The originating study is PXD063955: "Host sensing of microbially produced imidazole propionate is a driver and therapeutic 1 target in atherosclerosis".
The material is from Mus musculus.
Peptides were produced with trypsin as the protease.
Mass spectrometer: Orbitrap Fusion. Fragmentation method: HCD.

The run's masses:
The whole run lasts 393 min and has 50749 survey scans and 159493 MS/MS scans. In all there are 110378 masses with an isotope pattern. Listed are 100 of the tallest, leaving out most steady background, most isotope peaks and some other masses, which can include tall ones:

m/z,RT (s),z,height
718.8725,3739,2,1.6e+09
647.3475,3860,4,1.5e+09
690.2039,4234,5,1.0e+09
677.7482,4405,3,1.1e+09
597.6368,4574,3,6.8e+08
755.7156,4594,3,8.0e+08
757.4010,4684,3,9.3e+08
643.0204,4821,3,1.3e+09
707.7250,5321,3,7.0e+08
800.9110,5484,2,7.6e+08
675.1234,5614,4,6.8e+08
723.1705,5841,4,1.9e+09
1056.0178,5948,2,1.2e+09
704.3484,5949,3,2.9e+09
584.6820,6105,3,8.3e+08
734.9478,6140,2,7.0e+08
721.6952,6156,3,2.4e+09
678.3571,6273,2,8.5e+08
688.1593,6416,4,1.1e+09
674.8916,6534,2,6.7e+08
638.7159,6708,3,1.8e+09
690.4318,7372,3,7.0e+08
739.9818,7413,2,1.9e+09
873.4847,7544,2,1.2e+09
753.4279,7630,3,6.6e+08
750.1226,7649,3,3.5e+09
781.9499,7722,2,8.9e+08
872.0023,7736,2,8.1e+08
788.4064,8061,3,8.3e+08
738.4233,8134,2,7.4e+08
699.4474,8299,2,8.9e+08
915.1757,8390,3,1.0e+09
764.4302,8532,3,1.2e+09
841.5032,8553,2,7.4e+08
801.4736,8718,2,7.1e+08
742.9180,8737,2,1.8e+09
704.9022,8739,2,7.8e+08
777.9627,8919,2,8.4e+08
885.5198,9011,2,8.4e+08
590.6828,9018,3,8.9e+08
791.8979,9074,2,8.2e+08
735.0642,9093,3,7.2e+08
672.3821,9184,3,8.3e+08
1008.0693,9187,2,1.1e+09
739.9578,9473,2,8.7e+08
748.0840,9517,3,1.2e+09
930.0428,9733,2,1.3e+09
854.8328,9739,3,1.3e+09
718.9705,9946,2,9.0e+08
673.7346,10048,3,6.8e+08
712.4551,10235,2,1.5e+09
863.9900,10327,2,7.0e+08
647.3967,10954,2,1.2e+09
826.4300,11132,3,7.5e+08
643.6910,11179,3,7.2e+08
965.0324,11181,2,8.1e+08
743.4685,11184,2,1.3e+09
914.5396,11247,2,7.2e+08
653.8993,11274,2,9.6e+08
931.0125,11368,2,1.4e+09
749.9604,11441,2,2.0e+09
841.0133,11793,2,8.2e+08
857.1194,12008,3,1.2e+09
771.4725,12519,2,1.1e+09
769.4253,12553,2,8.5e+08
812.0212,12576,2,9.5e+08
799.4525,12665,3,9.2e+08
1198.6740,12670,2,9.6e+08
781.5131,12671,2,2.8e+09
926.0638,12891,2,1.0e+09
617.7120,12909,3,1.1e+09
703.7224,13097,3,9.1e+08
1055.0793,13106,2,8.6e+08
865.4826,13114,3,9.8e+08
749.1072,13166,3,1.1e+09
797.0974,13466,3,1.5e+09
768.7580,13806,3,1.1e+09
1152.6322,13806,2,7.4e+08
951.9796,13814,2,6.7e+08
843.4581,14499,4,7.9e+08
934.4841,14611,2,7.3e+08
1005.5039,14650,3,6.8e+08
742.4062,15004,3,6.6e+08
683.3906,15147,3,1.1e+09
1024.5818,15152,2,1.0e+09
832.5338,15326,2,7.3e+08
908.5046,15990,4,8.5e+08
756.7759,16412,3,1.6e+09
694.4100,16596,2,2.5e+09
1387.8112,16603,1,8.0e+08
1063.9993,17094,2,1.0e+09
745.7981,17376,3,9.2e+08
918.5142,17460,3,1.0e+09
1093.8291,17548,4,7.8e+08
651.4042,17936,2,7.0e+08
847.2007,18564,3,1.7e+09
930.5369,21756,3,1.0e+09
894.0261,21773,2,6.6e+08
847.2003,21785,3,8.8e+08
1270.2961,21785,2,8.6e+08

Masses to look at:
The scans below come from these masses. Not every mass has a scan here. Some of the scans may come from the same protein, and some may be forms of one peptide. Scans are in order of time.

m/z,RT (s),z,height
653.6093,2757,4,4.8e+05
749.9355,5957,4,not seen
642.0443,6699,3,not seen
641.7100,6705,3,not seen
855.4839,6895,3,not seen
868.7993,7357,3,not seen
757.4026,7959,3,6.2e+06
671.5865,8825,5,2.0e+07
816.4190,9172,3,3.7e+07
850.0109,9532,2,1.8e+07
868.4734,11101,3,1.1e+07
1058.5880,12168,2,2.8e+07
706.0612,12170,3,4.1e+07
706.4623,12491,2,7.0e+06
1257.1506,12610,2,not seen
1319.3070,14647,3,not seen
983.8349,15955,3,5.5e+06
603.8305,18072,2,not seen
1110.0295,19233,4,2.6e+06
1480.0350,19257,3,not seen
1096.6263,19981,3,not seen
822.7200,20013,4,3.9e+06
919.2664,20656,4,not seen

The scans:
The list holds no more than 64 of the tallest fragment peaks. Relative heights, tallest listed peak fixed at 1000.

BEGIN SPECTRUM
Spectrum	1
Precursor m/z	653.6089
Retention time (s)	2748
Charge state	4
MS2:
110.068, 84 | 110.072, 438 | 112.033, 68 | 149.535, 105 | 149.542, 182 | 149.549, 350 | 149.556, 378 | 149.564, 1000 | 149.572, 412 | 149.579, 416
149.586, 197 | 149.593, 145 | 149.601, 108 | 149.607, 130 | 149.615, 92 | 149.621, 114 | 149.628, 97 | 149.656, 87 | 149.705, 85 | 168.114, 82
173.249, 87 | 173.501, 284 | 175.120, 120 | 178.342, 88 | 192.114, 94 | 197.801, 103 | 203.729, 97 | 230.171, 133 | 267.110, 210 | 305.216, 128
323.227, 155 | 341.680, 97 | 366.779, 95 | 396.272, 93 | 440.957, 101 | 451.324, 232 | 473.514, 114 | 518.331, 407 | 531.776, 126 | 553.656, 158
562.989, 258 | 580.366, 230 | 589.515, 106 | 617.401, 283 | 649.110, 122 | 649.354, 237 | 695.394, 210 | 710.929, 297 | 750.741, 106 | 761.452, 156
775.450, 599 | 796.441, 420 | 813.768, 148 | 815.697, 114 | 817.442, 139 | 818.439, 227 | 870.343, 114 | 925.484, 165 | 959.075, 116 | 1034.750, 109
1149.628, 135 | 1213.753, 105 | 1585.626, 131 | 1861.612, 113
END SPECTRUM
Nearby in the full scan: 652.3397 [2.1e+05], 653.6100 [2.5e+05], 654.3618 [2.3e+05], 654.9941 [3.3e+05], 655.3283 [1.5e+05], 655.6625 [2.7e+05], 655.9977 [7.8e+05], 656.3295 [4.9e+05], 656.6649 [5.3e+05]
Ranked matches: {"(tmtpro)-GGVVNAAK(tmtpro)DEHETDEK(tmtpro)": "99%"}
Ions assigned: 110.072 = imm. H, 305.216 = whole tag, 451.324 = y1, 518.331 = b3, 531.776 = y6++, 562.989 = b11+++, 580.366 = y2, 617.401 = b4, 649.110 = precursor-H2O++++, 649.354 = precursor-NH3++++, 695.394 = y3, 710.929 = b9++, 750.741 = y15+++, 775.450 = b10++, 796.441 = y4, 925.484 = y5

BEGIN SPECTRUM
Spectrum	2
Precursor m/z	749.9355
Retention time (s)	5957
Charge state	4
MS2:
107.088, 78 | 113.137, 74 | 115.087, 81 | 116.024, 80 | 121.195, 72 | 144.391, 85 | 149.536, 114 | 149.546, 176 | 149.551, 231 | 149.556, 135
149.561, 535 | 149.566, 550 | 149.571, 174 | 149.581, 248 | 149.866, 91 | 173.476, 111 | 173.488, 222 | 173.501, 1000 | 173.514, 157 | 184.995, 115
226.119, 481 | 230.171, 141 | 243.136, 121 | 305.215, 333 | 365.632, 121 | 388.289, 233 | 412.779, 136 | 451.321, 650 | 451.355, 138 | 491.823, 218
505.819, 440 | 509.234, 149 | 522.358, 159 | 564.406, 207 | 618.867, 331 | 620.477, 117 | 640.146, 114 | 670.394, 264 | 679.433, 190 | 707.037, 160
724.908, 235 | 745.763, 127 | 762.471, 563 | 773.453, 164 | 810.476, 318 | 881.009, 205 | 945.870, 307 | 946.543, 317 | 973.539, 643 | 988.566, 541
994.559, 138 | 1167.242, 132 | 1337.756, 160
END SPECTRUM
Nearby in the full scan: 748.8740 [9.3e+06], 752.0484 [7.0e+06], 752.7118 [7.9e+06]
Ranked matches: {"(tmtpro)-K(tmtpro)SWPEPDQK(tmtpro)PEPVDK(tmtpro)": "99%"}
Ions assigned: 305.215 = whole tag, 412.779 = b2++, 451.321 = y1, 505.819 = b3++, 618.867 = b5++, 670.394 = b9+++, 724.908 = b7++, 745.763 = b11+++, 762.471 = y4, 773.453 = internal PDQK(tmtpro), 881.009 = y10++, 988.566 = y6

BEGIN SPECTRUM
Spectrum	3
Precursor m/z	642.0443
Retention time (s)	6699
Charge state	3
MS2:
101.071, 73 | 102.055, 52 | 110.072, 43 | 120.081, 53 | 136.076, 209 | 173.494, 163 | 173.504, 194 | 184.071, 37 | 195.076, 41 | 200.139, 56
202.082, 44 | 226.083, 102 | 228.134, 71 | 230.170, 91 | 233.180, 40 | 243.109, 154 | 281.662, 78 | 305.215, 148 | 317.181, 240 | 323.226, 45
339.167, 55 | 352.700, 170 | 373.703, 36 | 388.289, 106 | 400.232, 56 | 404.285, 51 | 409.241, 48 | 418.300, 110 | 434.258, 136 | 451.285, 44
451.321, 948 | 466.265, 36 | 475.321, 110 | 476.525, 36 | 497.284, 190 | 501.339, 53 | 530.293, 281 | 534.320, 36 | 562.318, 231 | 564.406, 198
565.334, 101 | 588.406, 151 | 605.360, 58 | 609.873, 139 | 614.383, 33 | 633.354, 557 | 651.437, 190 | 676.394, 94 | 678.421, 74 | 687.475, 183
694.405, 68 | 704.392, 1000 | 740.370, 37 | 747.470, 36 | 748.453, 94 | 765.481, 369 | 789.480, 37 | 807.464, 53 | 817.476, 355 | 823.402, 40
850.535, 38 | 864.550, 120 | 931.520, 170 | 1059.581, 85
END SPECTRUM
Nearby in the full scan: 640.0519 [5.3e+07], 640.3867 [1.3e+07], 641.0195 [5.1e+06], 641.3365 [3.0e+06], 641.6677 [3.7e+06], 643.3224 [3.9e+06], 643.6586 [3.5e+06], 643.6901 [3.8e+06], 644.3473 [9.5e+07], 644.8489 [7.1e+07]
Ranked matches: {"(tmtpro)-EQAALNQVNSIK(tmtpro) with an M+1 precursor": "99%"}
Ions assigned: 101.071 = imm. Q, 102.055 = imm. E, 184.071 = internal NS-H2O, 200.139 = internal LN-CO, 202.082 = internal NS, 228.134 = internal LN, 243.109 = internal NQ, 305.215 = whole tag, 434.258 = b1, 451.321 = y1, 534.320 = a2, 562.318 = b2, 564.406 = y2, 605.360 = a3, 633.354 = b3, 651.437 = y3, 676.394 = a4, 704.392 = b4, 747.470 = y4-H2O, 748.453 = y4-NH3, 765.481 = y4, 789.480 = a5, 817.476 = b5, 864.550 = y5, 931.520 = b6, 1059.581 = b7

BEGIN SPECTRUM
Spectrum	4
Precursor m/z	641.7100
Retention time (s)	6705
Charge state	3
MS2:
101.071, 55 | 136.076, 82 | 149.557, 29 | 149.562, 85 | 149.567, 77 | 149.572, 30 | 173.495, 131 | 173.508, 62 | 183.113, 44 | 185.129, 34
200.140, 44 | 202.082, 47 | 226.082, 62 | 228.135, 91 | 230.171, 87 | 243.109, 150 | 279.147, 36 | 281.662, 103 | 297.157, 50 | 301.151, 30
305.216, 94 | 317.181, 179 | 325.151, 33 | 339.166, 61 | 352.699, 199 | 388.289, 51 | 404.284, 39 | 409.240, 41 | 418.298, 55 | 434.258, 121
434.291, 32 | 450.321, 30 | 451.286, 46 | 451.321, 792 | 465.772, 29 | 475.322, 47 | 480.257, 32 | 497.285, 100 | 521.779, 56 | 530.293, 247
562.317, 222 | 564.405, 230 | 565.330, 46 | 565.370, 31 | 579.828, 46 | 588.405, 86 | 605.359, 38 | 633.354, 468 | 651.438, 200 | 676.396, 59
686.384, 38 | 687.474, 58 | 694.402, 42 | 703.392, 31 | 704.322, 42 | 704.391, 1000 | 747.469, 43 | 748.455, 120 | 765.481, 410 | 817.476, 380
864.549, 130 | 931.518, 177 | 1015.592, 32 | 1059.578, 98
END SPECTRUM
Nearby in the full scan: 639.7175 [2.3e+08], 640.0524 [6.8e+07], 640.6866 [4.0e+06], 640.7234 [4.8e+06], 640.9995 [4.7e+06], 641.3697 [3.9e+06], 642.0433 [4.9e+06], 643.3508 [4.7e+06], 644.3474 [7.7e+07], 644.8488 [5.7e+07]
Ranked matches: {"(tmtpro)-EQAALNQVNSIK(tmtpro)": "99%"}
Ions assigned: 101.071 = imm. Q, 185.129 = internal AL, 200.140 = internal LN-CO, 202.082 = internal NS, 228.135 = internal LN, 243.109 = internal NQ, 301.151 = internal VNS, 305.216 = whole tag, 434.258 = b1, 434.291 = y1-NH3, 451.321 = y1, 562.317 = b2, 564.405 = y2, 605.359 = a3, 633.354 = b3, 651.438 = y3, 676.396 = a4, 686.384 = b4-H2O, 704.391 = b4, 747.469 = y4-H2O, 748.455 = y4-NH3, 765.481 = y4, 817.476 = b5, 864.549 = y5, 931.518 = b6, 1059.578 = b7

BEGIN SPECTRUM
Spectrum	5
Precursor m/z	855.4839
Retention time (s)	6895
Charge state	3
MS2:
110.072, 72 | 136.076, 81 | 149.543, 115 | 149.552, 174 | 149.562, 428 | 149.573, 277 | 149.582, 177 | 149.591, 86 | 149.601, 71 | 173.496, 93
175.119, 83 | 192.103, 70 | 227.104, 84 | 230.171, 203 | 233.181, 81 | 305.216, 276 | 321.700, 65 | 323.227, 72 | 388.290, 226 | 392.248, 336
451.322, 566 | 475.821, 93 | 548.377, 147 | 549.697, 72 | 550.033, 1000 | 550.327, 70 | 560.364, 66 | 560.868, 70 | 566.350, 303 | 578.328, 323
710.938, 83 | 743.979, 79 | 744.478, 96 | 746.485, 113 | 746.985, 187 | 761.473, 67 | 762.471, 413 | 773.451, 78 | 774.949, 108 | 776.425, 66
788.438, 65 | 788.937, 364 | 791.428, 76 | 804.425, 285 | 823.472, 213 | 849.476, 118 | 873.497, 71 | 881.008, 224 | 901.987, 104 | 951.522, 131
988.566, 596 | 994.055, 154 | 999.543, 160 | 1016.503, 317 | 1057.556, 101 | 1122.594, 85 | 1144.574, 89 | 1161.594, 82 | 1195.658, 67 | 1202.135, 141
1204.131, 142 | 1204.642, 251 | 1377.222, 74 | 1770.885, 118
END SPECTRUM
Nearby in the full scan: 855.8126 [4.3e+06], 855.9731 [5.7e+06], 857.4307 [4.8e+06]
Relative to scan 2, the neutral mass is about 432.28 Da lighter. The peaks in common include scan 2's y1, y4, y6 and y10++.
Ranked matches: {"(tmtpro)-SWPEPDQK(tmtpro)PEPVDK(tmtpro)": "90%"}
Ions assigned: 227.104 = internal PE, 305.216 = whole tag, 392.248 = b1, 451.322 = y1, 550.327 = a2, 566.350 = y2, 578.328 = b2, 710.938 = y7++, 762.471 = y4, 773.451 = internal PDQK(tmtpro), 776.425 = a4, 788.937 = b8++, 804.425 = b4, 823.472 = y9-H2O++, 849.476 = precursor-H2O+++, 873.497 = y5-H2O, 881.008 = y10++, 901.987 = b10++, 988.566 = y6, 994.055 = y12++, 999.543 = internal PEPDQK(tmtpro), 1016.503 = b6, 1057.556 = b13++

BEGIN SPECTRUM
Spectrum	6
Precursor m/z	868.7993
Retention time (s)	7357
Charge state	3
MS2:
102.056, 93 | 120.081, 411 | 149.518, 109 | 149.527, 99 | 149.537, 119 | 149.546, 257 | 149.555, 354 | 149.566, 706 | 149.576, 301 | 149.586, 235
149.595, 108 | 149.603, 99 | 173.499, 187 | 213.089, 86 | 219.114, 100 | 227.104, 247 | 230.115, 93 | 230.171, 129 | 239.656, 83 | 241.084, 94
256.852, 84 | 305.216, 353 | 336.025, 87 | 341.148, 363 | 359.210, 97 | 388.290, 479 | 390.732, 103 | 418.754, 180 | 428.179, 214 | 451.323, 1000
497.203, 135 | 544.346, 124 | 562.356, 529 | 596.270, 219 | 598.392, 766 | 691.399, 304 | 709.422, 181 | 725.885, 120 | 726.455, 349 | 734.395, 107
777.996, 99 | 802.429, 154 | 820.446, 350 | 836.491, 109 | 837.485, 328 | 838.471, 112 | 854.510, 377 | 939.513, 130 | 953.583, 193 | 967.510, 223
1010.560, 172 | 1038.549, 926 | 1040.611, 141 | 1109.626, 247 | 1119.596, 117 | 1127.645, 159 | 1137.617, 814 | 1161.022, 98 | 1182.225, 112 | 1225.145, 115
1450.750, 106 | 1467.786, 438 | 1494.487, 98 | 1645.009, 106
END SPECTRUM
Ranked matches: {"EK(tmtpro)EEFAVPENSSVQQFK(tmtpro)": "99%"}
Ions assigned: 102.056 = a1, 120.081 = imm. F, 219.114 = internal FA, 227.104 = internal PE, 305.216 = whole tag, 341.148 = internal PEN, 428.179 = internal PENS, 451.323 = y1, 544.346 = b2-H2O, 562.356 = b2, 598.392 = y2, 691.399 = b3, 709.422 = y3-NH3, 725.885 = y10-NH3++, 726.455 = y3, 734.395 = y10++, 802.429 = b4-H2O, 820.446 = b4, 837.485 = y4-NH3, 838.471 = internal K(tmtpro)EEF, 854.510 = y4, 939.513 = a5, 953.583 = y5, 967.510 = b5, 1010.560 = a6, 1038.549 = b6, 1040.611 = y6, 1109.626 = y7-H2O, 1127.645 = y7, 1137.617 = b7, 1450.750 = y10-NH3, 1467.786 = y10

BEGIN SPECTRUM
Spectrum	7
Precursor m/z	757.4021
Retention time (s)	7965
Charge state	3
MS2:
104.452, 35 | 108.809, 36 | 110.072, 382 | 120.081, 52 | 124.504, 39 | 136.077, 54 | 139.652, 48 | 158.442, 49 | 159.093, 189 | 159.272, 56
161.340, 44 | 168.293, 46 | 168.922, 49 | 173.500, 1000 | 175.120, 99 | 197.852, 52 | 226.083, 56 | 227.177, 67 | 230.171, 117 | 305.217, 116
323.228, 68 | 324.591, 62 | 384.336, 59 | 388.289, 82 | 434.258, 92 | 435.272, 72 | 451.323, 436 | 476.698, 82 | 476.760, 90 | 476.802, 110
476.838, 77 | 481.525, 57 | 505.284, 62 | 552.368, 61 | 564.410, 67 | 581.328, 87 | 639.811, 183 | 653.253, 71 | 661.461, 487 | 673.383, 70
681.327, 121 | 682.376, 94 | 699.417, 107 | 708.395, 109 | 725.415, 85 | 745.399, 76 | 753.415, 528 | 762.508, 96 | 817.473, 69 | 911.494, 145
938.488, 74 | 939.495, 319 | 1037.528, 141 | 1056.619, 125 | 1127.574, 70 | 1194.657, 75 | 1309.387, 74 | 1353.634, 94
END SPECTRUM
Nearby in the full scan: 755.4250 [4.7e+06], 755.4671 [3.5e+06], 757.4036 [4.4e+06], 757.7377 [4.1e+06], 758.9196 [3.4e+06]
Ranked matches: {"(tmtpro)-EFTAWHSDTETPLK(tmtpro)": "99%"}
Ions assigned: 110.072 = imm. H, 120.081 = imm. F, 159.093 = imm. W, 305.217 = whole tag, 434.258 = b1, 451.323 = y1, 564.410 = y2, 581.328 = b2, 639.811 = b8++, 661.461 = y3, 681.327 = b9-H2O++, 682.376 = b3, 725.415 = a4, 753.415 = b4, 762.508 = y4, 911.494 = a5, 939.495 = b5, 1194.657 = y8

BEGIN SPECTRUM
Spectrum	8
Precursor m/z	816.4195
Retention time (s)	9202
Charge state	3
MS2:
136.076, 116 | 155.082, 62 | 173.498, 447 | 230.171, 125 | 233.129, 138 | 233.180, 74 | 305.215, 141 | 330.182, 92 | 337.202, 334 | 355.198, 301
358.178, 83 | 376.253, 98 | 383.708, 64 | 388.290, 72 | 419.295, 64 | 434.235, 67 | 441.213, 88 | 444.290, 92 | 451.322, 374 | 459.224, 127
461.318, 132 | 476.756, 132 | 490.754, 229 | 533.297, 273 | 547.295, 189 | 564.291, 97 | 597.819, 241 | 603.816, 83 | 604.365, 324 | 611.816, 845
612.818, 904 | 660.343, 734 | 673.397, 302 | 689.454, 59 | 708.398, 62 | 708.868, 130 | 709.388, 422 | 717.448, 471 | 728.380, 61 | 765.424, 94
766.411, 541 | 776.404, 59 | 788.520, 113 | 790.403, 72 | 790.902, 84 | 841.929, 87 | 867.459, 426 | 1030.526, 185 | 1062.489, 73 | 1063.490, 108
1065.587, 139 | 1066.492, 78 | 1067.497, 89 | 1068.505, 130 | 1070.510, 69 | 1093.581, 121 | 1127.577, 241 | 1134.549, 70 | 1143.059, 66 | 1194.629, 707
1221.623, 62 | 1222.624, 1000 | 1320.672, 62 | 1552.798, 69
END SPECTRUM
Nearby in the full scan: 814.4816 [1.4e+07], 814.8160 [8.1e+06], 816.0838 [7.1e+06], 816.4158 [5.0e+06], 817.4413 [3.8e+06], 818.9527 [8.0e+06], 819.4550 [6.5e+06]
Ranked matches: none found

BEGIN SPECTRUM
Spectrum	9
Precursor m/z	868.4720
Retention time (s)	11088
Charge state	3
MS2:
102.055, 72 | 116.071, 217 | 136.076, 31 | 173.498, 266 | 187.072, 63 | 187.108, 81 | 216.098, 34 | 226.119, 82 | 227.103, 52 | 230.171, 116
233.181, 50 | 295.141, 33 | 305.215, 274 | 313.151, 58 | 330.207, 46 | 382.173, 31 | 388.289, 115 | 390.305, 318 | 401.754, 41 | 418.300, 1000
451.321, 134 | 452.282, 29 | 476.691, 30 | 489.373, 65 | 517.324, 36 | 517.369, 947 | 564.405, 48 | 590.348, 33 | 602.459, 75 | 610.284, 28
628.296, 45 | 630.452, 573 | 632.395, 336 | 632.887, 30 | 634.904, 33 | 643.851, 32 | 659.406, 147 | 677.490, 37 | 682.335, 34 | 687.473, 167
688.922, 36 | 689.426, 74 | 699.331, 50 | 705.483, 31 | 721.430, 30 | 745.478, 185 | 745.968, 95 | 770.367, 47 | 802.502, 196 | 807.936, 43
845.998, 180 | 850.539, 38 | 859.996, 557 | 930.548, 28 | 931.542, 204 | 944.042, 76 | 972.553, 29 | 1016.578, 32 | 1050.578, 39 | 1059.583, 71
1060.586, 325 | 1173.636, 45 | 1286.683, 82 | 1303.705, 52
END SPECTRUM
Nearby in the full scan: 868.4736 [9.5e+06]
Ranked matches: {"(tmtpro)-IVDLGEEPEK(tmtpro)PAGSSVEAAP": "99%"}
Ions assigned: 102.055 = imm. E, 116.071 = y1, 187.072 = internal GE, 187.108 = y2, 216.098 = internal AGS, 226.119 = internal PAG, 227.103 = internal EP, 305.215 = whole tag, 313.151 = internal PAGS, 390.305 = a1, 418.300 = b1, 489.373 = a2, 517.369 = b2, 632.395 = b3, 659.406 = internal PEK(tmtpro), 699.331 = y8-H2O, 745.478 = b4, 770.367 = y9-H2O, 802.502 = b5, 859.996 = b10++, 931.542 = b6, 944.042 = b12++, 972.553 = b13++, 1050.578 = b15-H2O++, 1059.583 = b15++, 1060.586 = b7, 1173.636 = b17++, 1286.683 = b9

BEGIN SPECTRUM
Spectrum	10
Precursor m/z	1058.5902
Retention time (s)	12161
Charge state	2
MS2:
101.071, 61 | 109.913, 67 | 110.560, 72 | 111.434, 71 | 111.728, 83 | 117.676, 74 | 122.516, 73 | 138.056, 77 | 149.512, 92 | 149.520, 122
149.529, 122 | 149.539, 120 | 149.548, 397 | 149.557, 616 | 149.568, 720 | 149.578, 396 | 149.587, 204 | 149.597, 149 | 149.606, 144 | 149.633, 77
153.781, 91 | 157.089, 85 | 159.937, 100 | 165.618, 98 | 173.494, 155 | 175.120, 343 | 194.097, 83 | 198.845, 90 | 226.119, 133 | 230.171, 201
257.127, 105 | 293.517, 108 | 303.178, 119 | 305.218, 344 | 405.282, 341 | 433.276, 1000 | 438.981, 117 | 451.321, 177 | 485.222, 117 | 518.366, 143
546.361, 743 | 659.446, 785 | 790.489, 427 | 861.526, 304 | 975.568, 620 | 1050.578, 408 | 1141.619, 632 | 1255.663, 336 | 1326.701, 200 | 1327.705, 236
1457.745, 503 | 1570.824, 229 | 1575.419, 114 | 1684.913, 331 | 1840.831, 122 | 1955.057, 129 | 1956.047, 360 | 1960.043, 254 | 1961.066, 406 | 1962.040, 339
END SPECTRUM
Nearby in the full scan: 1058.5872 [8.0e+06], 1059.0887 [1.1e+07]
Ranked matches: {"(tmtpro)-QLIMANPQMQQLIQR": "99%"}
Ions assigned: 101.071 = imm. Q, 175.120 = y1, 226.119 = internal PQ, 257.127 = internal QQ, 303.178 = y2, 305.218 = whole tag, 405.282 = a1, 433.276 = b1, 485.222 = internal PQMQ, 518.366 = a2, 546.361 = b2, 659.446 = b3, 790.489 = b4, 861.526 = b5, 975.568 = b6, 1141.619 = y9, 1255.663 = y10, 1326.701 = y11, 1327.705 = y11 13C, 1457.745 = y12, 1570.824 = y13

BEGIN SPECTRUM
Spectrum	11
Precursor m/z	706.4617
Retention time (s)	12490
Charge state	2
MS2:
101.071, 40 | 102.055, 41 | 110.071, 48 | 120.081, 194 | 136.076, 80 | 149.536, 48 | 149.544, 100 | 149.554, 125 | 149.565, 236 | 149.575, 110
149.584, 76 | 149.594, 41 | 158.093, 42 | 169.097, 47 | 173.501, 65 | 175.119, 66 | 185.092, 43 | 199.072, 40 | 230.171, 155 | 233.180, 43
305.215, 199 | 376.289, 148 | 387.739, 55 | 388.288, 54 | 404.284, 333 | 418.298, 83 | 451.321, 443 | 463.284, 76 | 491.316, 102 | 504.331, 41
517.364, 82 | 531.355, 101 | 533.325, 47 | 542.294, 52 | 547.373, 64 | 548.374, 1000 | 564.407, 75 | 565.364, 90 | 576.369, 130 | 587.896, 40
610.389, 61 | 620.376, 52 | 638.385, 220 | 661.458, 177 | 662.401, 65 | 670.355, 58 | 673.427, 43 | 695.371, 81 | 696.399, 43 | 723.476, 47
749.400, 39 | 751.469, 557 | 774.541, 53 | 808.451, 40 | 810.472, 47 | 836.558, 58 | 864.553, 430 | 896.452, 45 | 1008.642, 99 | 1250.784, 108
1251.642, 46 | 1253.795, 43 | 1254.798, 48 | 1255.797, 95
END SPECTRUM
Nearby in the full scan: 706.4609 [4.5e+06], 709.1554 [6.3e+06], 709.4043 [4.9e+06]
Ranked matches: {"(tmtpro)-VSFLLPK(tmtpro)": "99%"}
Ions assigned: 120.081 = imm. F, 305.215 = whole tag, 376.289 = a1, 404.284 = b1, 451.321 = y1, 491.316 = b2, 548.374 = y2, 610.389 = a3, 620.376 = b3-H2O, 638.385 = b3, 661.458 = y3, 723.476 = a4, 751.469 = b4, 774.541 = y4, 836.558 = a5, 864.553 = b5, 1008.642 = y6

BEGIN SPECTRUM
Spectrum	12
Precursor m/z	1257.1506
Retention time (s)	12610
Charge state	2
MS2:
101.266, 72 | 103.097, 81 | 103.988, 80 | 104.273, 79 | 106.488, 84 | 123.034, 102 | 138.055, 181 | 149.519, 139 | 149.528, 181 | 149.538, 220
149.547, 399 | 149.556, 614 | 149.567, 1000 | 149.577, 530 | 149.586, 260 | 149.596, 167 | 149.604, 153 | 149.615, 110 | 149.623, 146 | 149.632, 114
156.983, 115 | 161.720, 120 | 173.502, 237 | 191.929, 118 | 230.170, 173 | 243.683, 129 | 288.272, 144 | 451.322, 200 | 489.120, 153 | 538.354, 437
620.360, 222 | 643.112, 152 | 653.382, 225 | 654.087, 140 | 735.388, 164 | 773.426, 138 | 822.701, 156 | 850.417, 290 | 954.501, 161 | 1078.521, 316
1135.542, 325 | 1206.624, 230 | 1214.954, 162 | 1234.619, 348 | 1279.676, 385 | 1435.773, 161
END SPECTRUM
Ranked matches: {"(tmtpro)-SLDDDLDGVPLDATEDSK(tmtpro)": "90%"}
Ions assigned: 451.322 = y1, 538.354 = y2, 620.360 = b3, 653.382 = y3, 735.388 = b4, 850.417 = b5, 1078.521 = b7, 1135.542 = b8, 1206.624 = a9, 1234.619 = b9, 1279.676 = y9, 1435.773 = y11

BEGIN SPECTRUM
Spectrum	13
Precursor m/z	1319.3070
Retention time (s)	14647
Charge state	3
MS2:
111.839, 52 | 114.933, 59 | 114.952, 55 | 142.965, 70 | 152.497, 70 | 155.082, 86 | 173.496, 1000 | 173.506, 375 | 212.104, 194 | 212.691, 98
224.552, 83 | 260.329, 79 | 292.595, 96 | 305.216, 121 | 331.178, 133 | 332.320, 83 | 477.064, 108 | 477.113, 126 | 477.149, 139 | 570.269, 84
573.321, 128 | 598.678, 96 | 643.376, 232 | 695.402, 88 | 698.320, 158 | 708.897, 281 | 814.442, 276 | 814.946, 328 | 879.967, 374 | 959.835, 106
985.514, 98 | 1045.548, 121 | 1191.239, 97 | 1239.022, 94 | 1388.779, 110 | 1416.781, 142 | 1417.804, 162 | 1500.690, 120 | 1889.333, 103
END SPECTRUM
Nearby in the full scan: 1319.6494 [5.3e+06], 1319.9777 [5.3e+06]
Ranked matches: no peptide assigned

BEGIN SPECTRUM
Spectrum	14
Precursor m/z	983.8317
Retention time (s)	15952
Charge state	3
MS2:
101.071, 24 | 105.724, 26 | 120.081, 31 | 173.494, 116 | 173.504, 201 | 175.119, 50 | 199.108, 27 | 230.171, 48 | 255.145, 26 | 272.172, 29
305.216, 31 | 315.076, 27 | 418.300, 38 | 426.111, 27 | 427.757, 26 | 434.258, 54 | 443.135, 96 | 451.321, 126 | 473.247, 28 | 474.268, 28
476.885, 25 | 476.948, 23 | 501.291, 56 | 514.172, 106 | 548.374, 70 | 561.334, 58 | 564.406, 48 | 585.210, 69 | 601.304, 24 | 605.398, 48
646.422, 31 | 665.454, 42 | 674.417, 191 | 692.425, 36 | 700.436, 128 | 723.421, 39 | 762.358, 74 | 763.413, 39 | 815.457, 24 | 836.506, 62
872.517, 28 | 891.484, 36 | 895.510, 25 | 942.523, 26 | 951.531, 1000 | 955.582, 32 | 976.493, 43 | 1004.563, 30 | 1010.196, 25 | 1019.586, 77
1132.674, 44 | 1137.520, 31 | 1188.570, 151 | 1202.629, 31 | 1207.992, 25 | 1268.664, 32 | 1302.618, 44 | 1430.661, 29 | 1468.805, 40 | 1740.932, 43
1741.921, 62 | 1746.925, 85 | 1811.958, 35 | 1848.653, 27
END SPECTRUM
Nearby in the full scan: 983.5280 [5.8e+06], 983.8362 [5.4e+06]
Ranked matches: {"(tmtpro)-QQLPTFLQQMQNPDTLSAMSNPR": "99%"}
Ions assigned: 101.071 = imm. Q, 120.081 = imm. F, 175.119 = y1, 255.145 = y2-NH3, 272.172 = y2, 305.216 = whole tag, 473.247 = y4, 561.334 = b2, 646.422 = a3, 674.417 = b3, 762.358 = y7, 872.517 = b5, 976.493 = y9, 1019.586 = b6, 1132.674 = b7, 1188.570 = y11, 1302.618 = y12, 1430.661 = y13

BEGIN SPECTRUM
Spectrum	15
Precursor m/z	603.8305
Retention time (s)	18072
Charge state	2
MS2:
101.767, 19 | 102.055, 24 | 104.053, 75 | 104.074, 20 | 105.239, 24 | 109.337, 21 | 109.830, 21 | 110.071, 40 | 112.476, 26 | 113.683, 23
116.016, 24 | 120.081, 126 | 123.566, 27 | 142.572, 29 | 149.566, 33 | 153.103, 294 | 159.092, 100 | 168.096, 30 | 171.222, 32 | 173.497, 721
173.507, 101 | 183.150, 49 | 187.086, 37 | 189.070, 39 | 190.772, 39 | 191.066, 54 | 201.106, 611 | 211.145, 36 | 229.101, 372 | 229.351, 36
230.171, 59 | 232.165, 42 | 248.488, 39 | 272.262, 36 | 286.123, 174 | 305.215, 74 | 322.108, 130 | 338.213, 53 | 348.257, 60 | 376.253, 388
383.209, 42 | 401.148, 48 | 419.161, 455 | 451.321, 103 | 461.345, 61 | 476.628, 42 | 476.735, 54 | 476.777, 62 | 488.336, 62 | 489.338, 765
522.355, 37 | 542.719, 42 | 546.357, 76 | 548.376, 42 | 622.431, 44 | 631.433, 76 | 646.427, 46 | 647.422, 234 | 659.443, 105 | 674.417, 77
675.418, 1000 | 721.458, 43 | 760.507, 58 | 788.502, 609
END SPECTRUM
Ranked matches: {"(tmtpro)-ALWLPMGD": "99%"}
Ions assigned: 104.053 = imm. M, 159.092 = imm. W, 183.150 = internal LP-CO, 189.070 = internal MG, 191.066 = y2, 201.106 = internal PM-CO, 211.145 = internal LP, 229.101 = internal PM, 286.123 = internal PMG, 305.215 = whole tag, 322.108 = y3, 348.257 = a1, 376.253 = b1, 401.148 = y4-H2O, 419.161 = y4, 461.345 = a2, 489.338 = b2, 647.422 = a3, 675.418 = b3, 760.507 = a4, 788.502 = b4

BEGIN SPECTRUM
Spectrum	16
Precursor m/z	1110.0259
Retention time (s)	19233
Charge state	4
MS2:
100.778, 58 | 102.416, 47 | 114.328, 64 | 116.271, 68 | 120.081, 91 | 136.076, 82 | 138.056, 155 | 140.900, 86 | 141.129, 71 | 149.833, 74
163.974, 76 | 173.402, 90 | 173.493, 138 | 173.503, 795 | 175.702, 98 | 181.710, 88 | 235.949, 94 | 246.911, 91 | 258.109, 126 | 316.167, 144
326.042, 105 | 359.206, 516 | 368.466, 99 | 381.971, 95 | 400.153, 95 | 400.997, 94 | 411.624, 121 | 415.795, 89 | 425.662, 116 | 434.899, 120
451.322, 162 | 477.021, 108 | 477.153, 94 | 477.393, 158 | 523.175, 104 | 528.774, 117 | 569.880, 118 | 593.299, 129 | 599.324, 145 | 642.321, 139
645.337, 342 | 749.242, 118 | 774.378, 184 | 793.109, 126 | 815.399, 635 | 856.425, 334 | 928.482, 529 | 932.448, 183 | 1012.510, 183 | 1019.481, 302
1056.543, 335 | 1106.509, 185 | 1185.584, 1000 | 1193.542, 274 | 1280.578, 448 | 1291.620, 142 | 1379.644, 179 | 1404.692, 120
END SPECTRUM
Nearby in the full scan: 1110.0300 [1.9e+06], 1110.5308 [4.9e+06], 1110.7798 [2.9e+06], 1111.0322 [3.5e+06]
Ranked matches: {"(tmtpro)-MYTDIQEPMLNAAQEQFGGNPFASLVSSSSSAEGTQPSR": "90%"}
Ions assigned: 120.081 = imm. F, 136.076 = imm. Y, 258.109 = internal QE, 316.167 = internal PFA, 359.206 = y3, 599.324 = b2, 645.337 = y6, 774.378 = y7, 815.399 = b4, 928.482 = b5, 932.448 = y9, 1019.481 = y10, 1056.543 = b6, 1106.509 = y11, 1185.584 = b7, 1193.542 = y12, 1280.578 = y13, 1379.644 = y14

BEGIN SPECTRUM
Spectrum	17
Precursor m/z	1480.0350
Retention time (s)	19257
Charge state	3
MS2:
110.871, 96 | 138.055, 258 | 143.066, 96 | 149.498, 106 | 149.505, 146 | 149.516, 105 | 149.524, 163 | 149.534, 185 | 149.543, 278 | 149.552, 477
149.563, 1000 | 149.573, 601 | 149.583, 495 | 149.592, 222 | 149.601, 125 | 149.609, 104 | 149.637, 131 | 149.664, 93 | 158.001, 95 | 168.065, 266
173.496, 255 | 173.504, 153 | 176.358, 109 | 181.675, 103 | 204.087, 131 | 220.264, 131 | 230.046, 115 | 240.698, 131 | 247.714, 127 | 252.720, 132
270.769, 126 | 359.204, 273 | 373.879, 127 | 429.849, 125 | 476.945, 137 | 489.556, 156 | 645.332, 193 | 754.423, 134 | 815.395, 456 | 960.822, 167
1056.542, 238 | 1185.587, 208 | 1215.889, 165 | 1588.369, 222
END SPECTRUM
Ranked matches: {"(tmtpro)-MYTDIQEPMLNAAQEQFGGNPFASLVSSSSSAEGTQPSR with an M+1 precursor": "45%", "(tmtpro)-MYTDIQEPMLN(deam)AAQEQFGGNPFASLVSSSSSAEGTQPSR": "5%", "(tmtpro)-MYTDIQEPMLNAAQEQFGGN(deam)PFASLVSSSSSAEGTQPSR": "5%", "something unlisted": "45%"}
Ions assigned, taking the likeliest candidate: 359.204 = y3, 645.332 = y6, 815.395 = b4, 1056.542 = b6, 1185.587 = b7

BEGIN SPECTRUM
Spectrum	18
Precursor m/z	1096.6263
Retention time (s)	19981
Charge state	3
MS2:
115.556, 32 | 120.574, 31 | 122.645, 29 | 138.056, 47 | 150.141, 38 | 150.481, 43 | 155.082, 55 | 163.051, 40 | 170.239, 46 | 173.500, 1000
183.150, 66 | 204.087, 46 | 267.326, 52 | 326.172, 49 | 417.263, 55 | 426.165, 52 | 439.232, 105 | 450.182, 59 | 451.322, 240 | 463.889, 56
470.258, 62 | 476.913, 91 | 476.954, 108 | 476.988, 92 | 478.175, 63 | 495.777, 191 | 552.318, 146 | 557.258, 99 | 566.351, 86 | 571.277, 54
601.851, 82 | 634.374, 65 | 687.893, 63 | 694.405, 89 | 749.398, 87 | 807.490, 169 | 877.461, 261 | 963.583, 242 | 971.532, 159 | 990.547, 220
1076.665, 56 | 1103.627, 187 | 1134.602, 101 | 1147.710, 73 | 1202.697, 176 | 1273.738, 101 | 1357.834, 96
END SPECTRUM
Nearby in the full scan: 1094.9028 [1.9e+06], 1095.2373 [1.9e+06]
Ranked matches: {"(tmtpro)-ESLDQIIVATPGLSSDPIALGVLQDK(tmtpro)": "99%"}
Ions assigned: 155.082 = internal PG, 326.172 = internal DPI, 451.322 = y1, 557.258 = internal PGLSSD, 566.351 = y2, 634.374 = b3, 694.405 = y3, 749.398 = b4, 807.490 = y4, 877.461 = b5, 963.583 = y6, 990.547 = b6, 1076.665 = y7, 1103.627 = b7, 1147.710 = y8, 1202.697 = b8, 1273.738 = b9, 1357.834 = y10

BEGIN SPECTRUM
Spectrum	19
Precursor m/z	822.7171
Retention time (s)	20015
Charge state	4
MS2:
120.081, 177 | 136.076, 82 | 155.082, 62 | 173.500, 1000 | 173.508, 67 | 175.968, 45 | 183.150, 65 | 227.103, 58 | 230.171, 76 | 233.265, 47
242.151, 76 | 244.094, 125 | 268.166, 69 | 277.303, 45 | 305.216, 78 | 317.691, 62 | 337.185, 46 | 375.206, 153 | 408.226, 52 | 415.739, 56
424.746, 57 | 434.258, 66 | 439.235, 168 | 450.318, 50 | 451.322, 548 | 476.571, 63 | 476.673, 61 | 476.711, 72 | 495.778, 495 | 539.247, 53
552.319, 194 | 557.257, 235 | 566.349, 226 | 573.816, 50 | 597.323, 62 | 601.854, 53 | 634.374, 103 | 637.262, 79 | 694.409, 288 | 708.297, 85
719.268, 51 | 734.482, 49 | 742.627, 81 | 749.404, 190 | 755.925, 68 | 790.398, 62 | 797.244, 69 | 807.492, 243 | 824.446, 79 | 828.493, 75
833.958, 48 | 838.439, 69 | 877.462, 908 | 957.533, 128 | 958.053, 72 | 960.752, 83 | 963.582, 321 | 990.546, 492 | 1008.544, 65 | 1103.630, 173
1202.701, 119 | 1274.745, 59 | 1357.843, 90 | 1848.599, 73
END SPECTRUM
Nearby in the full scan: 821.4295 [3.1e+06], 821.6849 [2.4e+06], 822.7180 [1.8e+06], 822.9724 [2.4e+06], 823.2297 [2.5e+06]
Same neutral mass as scan 18, in a different charge state. Shared peaks include that scan's b7, b8, y1, y2, y3, y4, y6 and y10.
Ranked matches: {"(tmtpro)-ESLDQIIVATPGLSSDPIALGVLQDK(tmtpro)": "99%"}
Ions assigned: 155.082 = internal PG, 242.151 = internal QI, 244.094 = internal DQ, 268.166 = internal PGL, 305.216 = whole tag, 434.258 = b1, 451.322 = y1, 557.257 = internal PGLSSD, 566.349 = y2, 634.374 = b3, 694.409 = y3, 749.404 = b4, 807.492 = y4, 877.462 = b5, 963.582 = y6, 990.546 = b6, 1103.630 = b7, 1202.701 = b8, 1357.843 = y10

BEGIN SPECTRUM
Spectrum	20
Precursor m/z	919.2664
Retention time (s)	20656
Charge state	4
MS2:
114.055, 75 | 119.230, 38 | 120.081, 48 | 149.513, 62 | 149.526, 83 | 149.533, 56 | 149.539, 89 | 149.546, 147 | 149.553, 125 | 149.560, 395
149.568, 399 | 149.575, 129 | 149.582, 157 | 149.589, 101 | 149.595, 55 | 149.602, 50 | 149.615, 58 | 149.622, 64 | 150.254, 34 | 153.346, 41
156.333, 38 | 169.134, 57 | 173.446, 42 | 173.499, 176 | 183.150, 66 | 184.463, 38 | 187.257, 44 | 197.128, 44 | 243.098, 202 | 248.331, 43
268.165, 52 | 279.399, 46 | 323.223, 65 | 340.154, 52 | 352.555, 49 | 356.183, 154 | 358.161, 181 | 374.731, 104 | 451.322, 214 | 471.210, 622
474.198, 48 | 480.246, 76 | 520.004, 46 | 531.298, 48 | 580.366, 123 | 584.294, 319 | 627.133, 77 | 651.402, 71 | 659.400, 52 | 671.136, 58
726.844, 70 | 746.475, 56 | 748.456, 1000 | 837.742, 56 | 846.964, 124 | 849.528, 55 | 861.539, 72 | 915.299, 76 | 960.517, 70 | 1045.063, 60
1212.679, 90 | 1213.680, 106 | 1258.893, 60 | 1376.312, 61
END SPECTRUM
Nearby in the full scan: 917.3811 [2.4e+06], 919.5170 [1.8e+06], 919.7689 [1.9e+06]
Ranked matches: {"(ac)-AELDLIAPGPLTGVTAHPLAPLGPDPVSAIPAEK(tmtpro)": "90%"}
Ions assigned: 114.055 = b1, 169.134 = internal PV-CO, 197.128 = internal PV, 243.098 = b2, 268.165 = internal GPL, 340.154 = internal ELD-H2O, 356.183 = b3, 358.161 = internal ELD, 374.731 = y4++, 451.322 = y1, 471.210 = b4, 480.246 = internal PLGPD, 580.366 = y2, 584.294 = b5, 651.402 = y3, 748.456 = y4, 861.539 = y5, 1212.679 = y22-NH3++

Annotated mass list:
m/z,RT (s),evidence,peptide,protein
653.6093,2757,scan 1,(tmtpro)-GGVVNAAK(tmtpro)DEHETDEK(tmtpro),U2surp
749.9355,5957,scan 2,(tmtpro)-K(tmtpro)SWPEPDQK(tmtpro)PEPVDK(tmtpro),Ubl7
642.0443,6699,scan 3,(tmtpro)-EQAALNQVNSIK(tmtpro) with an M+1 precursor,Trim16
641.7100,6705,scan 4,(tmtpro)-EQAALNQVNSIK(tmtpro),Trim16
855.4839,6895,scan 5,(tmtpro)-SWPEPDQK(tmtpro)PEPVDK(tmtpro),Ubl7
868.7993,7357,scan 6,EK(tmtpro)EEFAVPENSSVQQFK(tmtpro),Ubqln1
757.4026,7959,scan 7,(tmtpro)-EFTAWHSDTETPLK(tmtpro),Trim16
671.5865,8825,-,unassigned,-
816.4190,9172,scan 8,unassigned,-
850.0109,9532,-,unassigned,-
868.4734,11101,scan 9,(tmtpro)-IVDLGEEPEK(tmtpro)PAGSSVEAAP,Trim16
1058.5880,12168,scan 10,(tmtpro)-QLIMANPQMQQLIQR,Ubqln1 (or a close relative)
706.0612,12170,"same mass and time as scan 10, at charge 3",(tmtpro)-QLIMANPQMQQLIQR,Ubqln1 (or a close relative)
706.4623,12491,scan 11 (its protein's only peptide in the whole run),(tmtpro)-VSFLLPK(tmtpro),LRWD1 (rests on one peptide)
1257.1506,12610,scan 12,(tmtpro)-SLDDDLDGVPLDATEDSK(tmtpro),U2surp
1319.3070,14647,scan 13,unassigned,-
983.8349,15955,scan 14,(tmtpro)-QQLPTFLQQMQNPDTLSAMSNPR,Ubqln1
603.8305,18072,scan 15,(tmtpro)-ALWLPMGD,Aldh16a1
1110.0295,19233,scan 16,(tmtpro)-MYTDIQEPMLNAAQEQFGGNPFASLVSSSSSAEGTQPSR,Ubqln1
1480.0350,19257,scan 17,(tmtpro)-MYTDIQEPMLNAAQEQFGGNPFASLVSSSSSAEGTQPSR with an M+1 precursor (only a guess),"Ubqln1, if the peptide is right"
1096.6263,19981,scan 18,(tmtpro)-ESLDQIIVATPGLSSDPIALGVLQDK(tmtpro),Ubl7
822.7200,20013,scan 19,(tmtpro)-ESLDQIIVATPGLSSDPIALGVLQDK(tmtpro),Ubl7
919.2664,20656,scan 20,(ac)-AELDLIAPGPLTGVTAHPLAPLGPDPVSAIPAEK(tmtpro),Trim16

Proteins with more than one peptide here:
- Scans 1 and 12: 2 peptides of U2 snRNP-associated SURP motif-containing protein (U2surp, Q6NV83). These scans cover residues 138-153 and 731-748 of its 1029 residues.
- Scans 2, 5, 18 and 19: 3 peptides of Ubiquitin-like protein 7 (Ubl7, Q91W67). These scans cover residues 92-106 and 138-163 of its 380 residues.
- Scans 3, 4, 7, 9 and 20: 4 peptides of Tripartite motif-containing 16 (Trim16, Q5SVT2). These scans cover residues 2-35, 233-244, 467-480 and 537-556 of its 556 residues.
- Scans 6, 10, 14 and 16: 4 peptides of Ubiquilin-1 (Ubqln1, Q8R317). These scans cover residues 37-53, 198-212, 266-304 and 430-452 of its 582 residues. 1 of the peptides could also come from a close relative. Scan 17 may belong here too.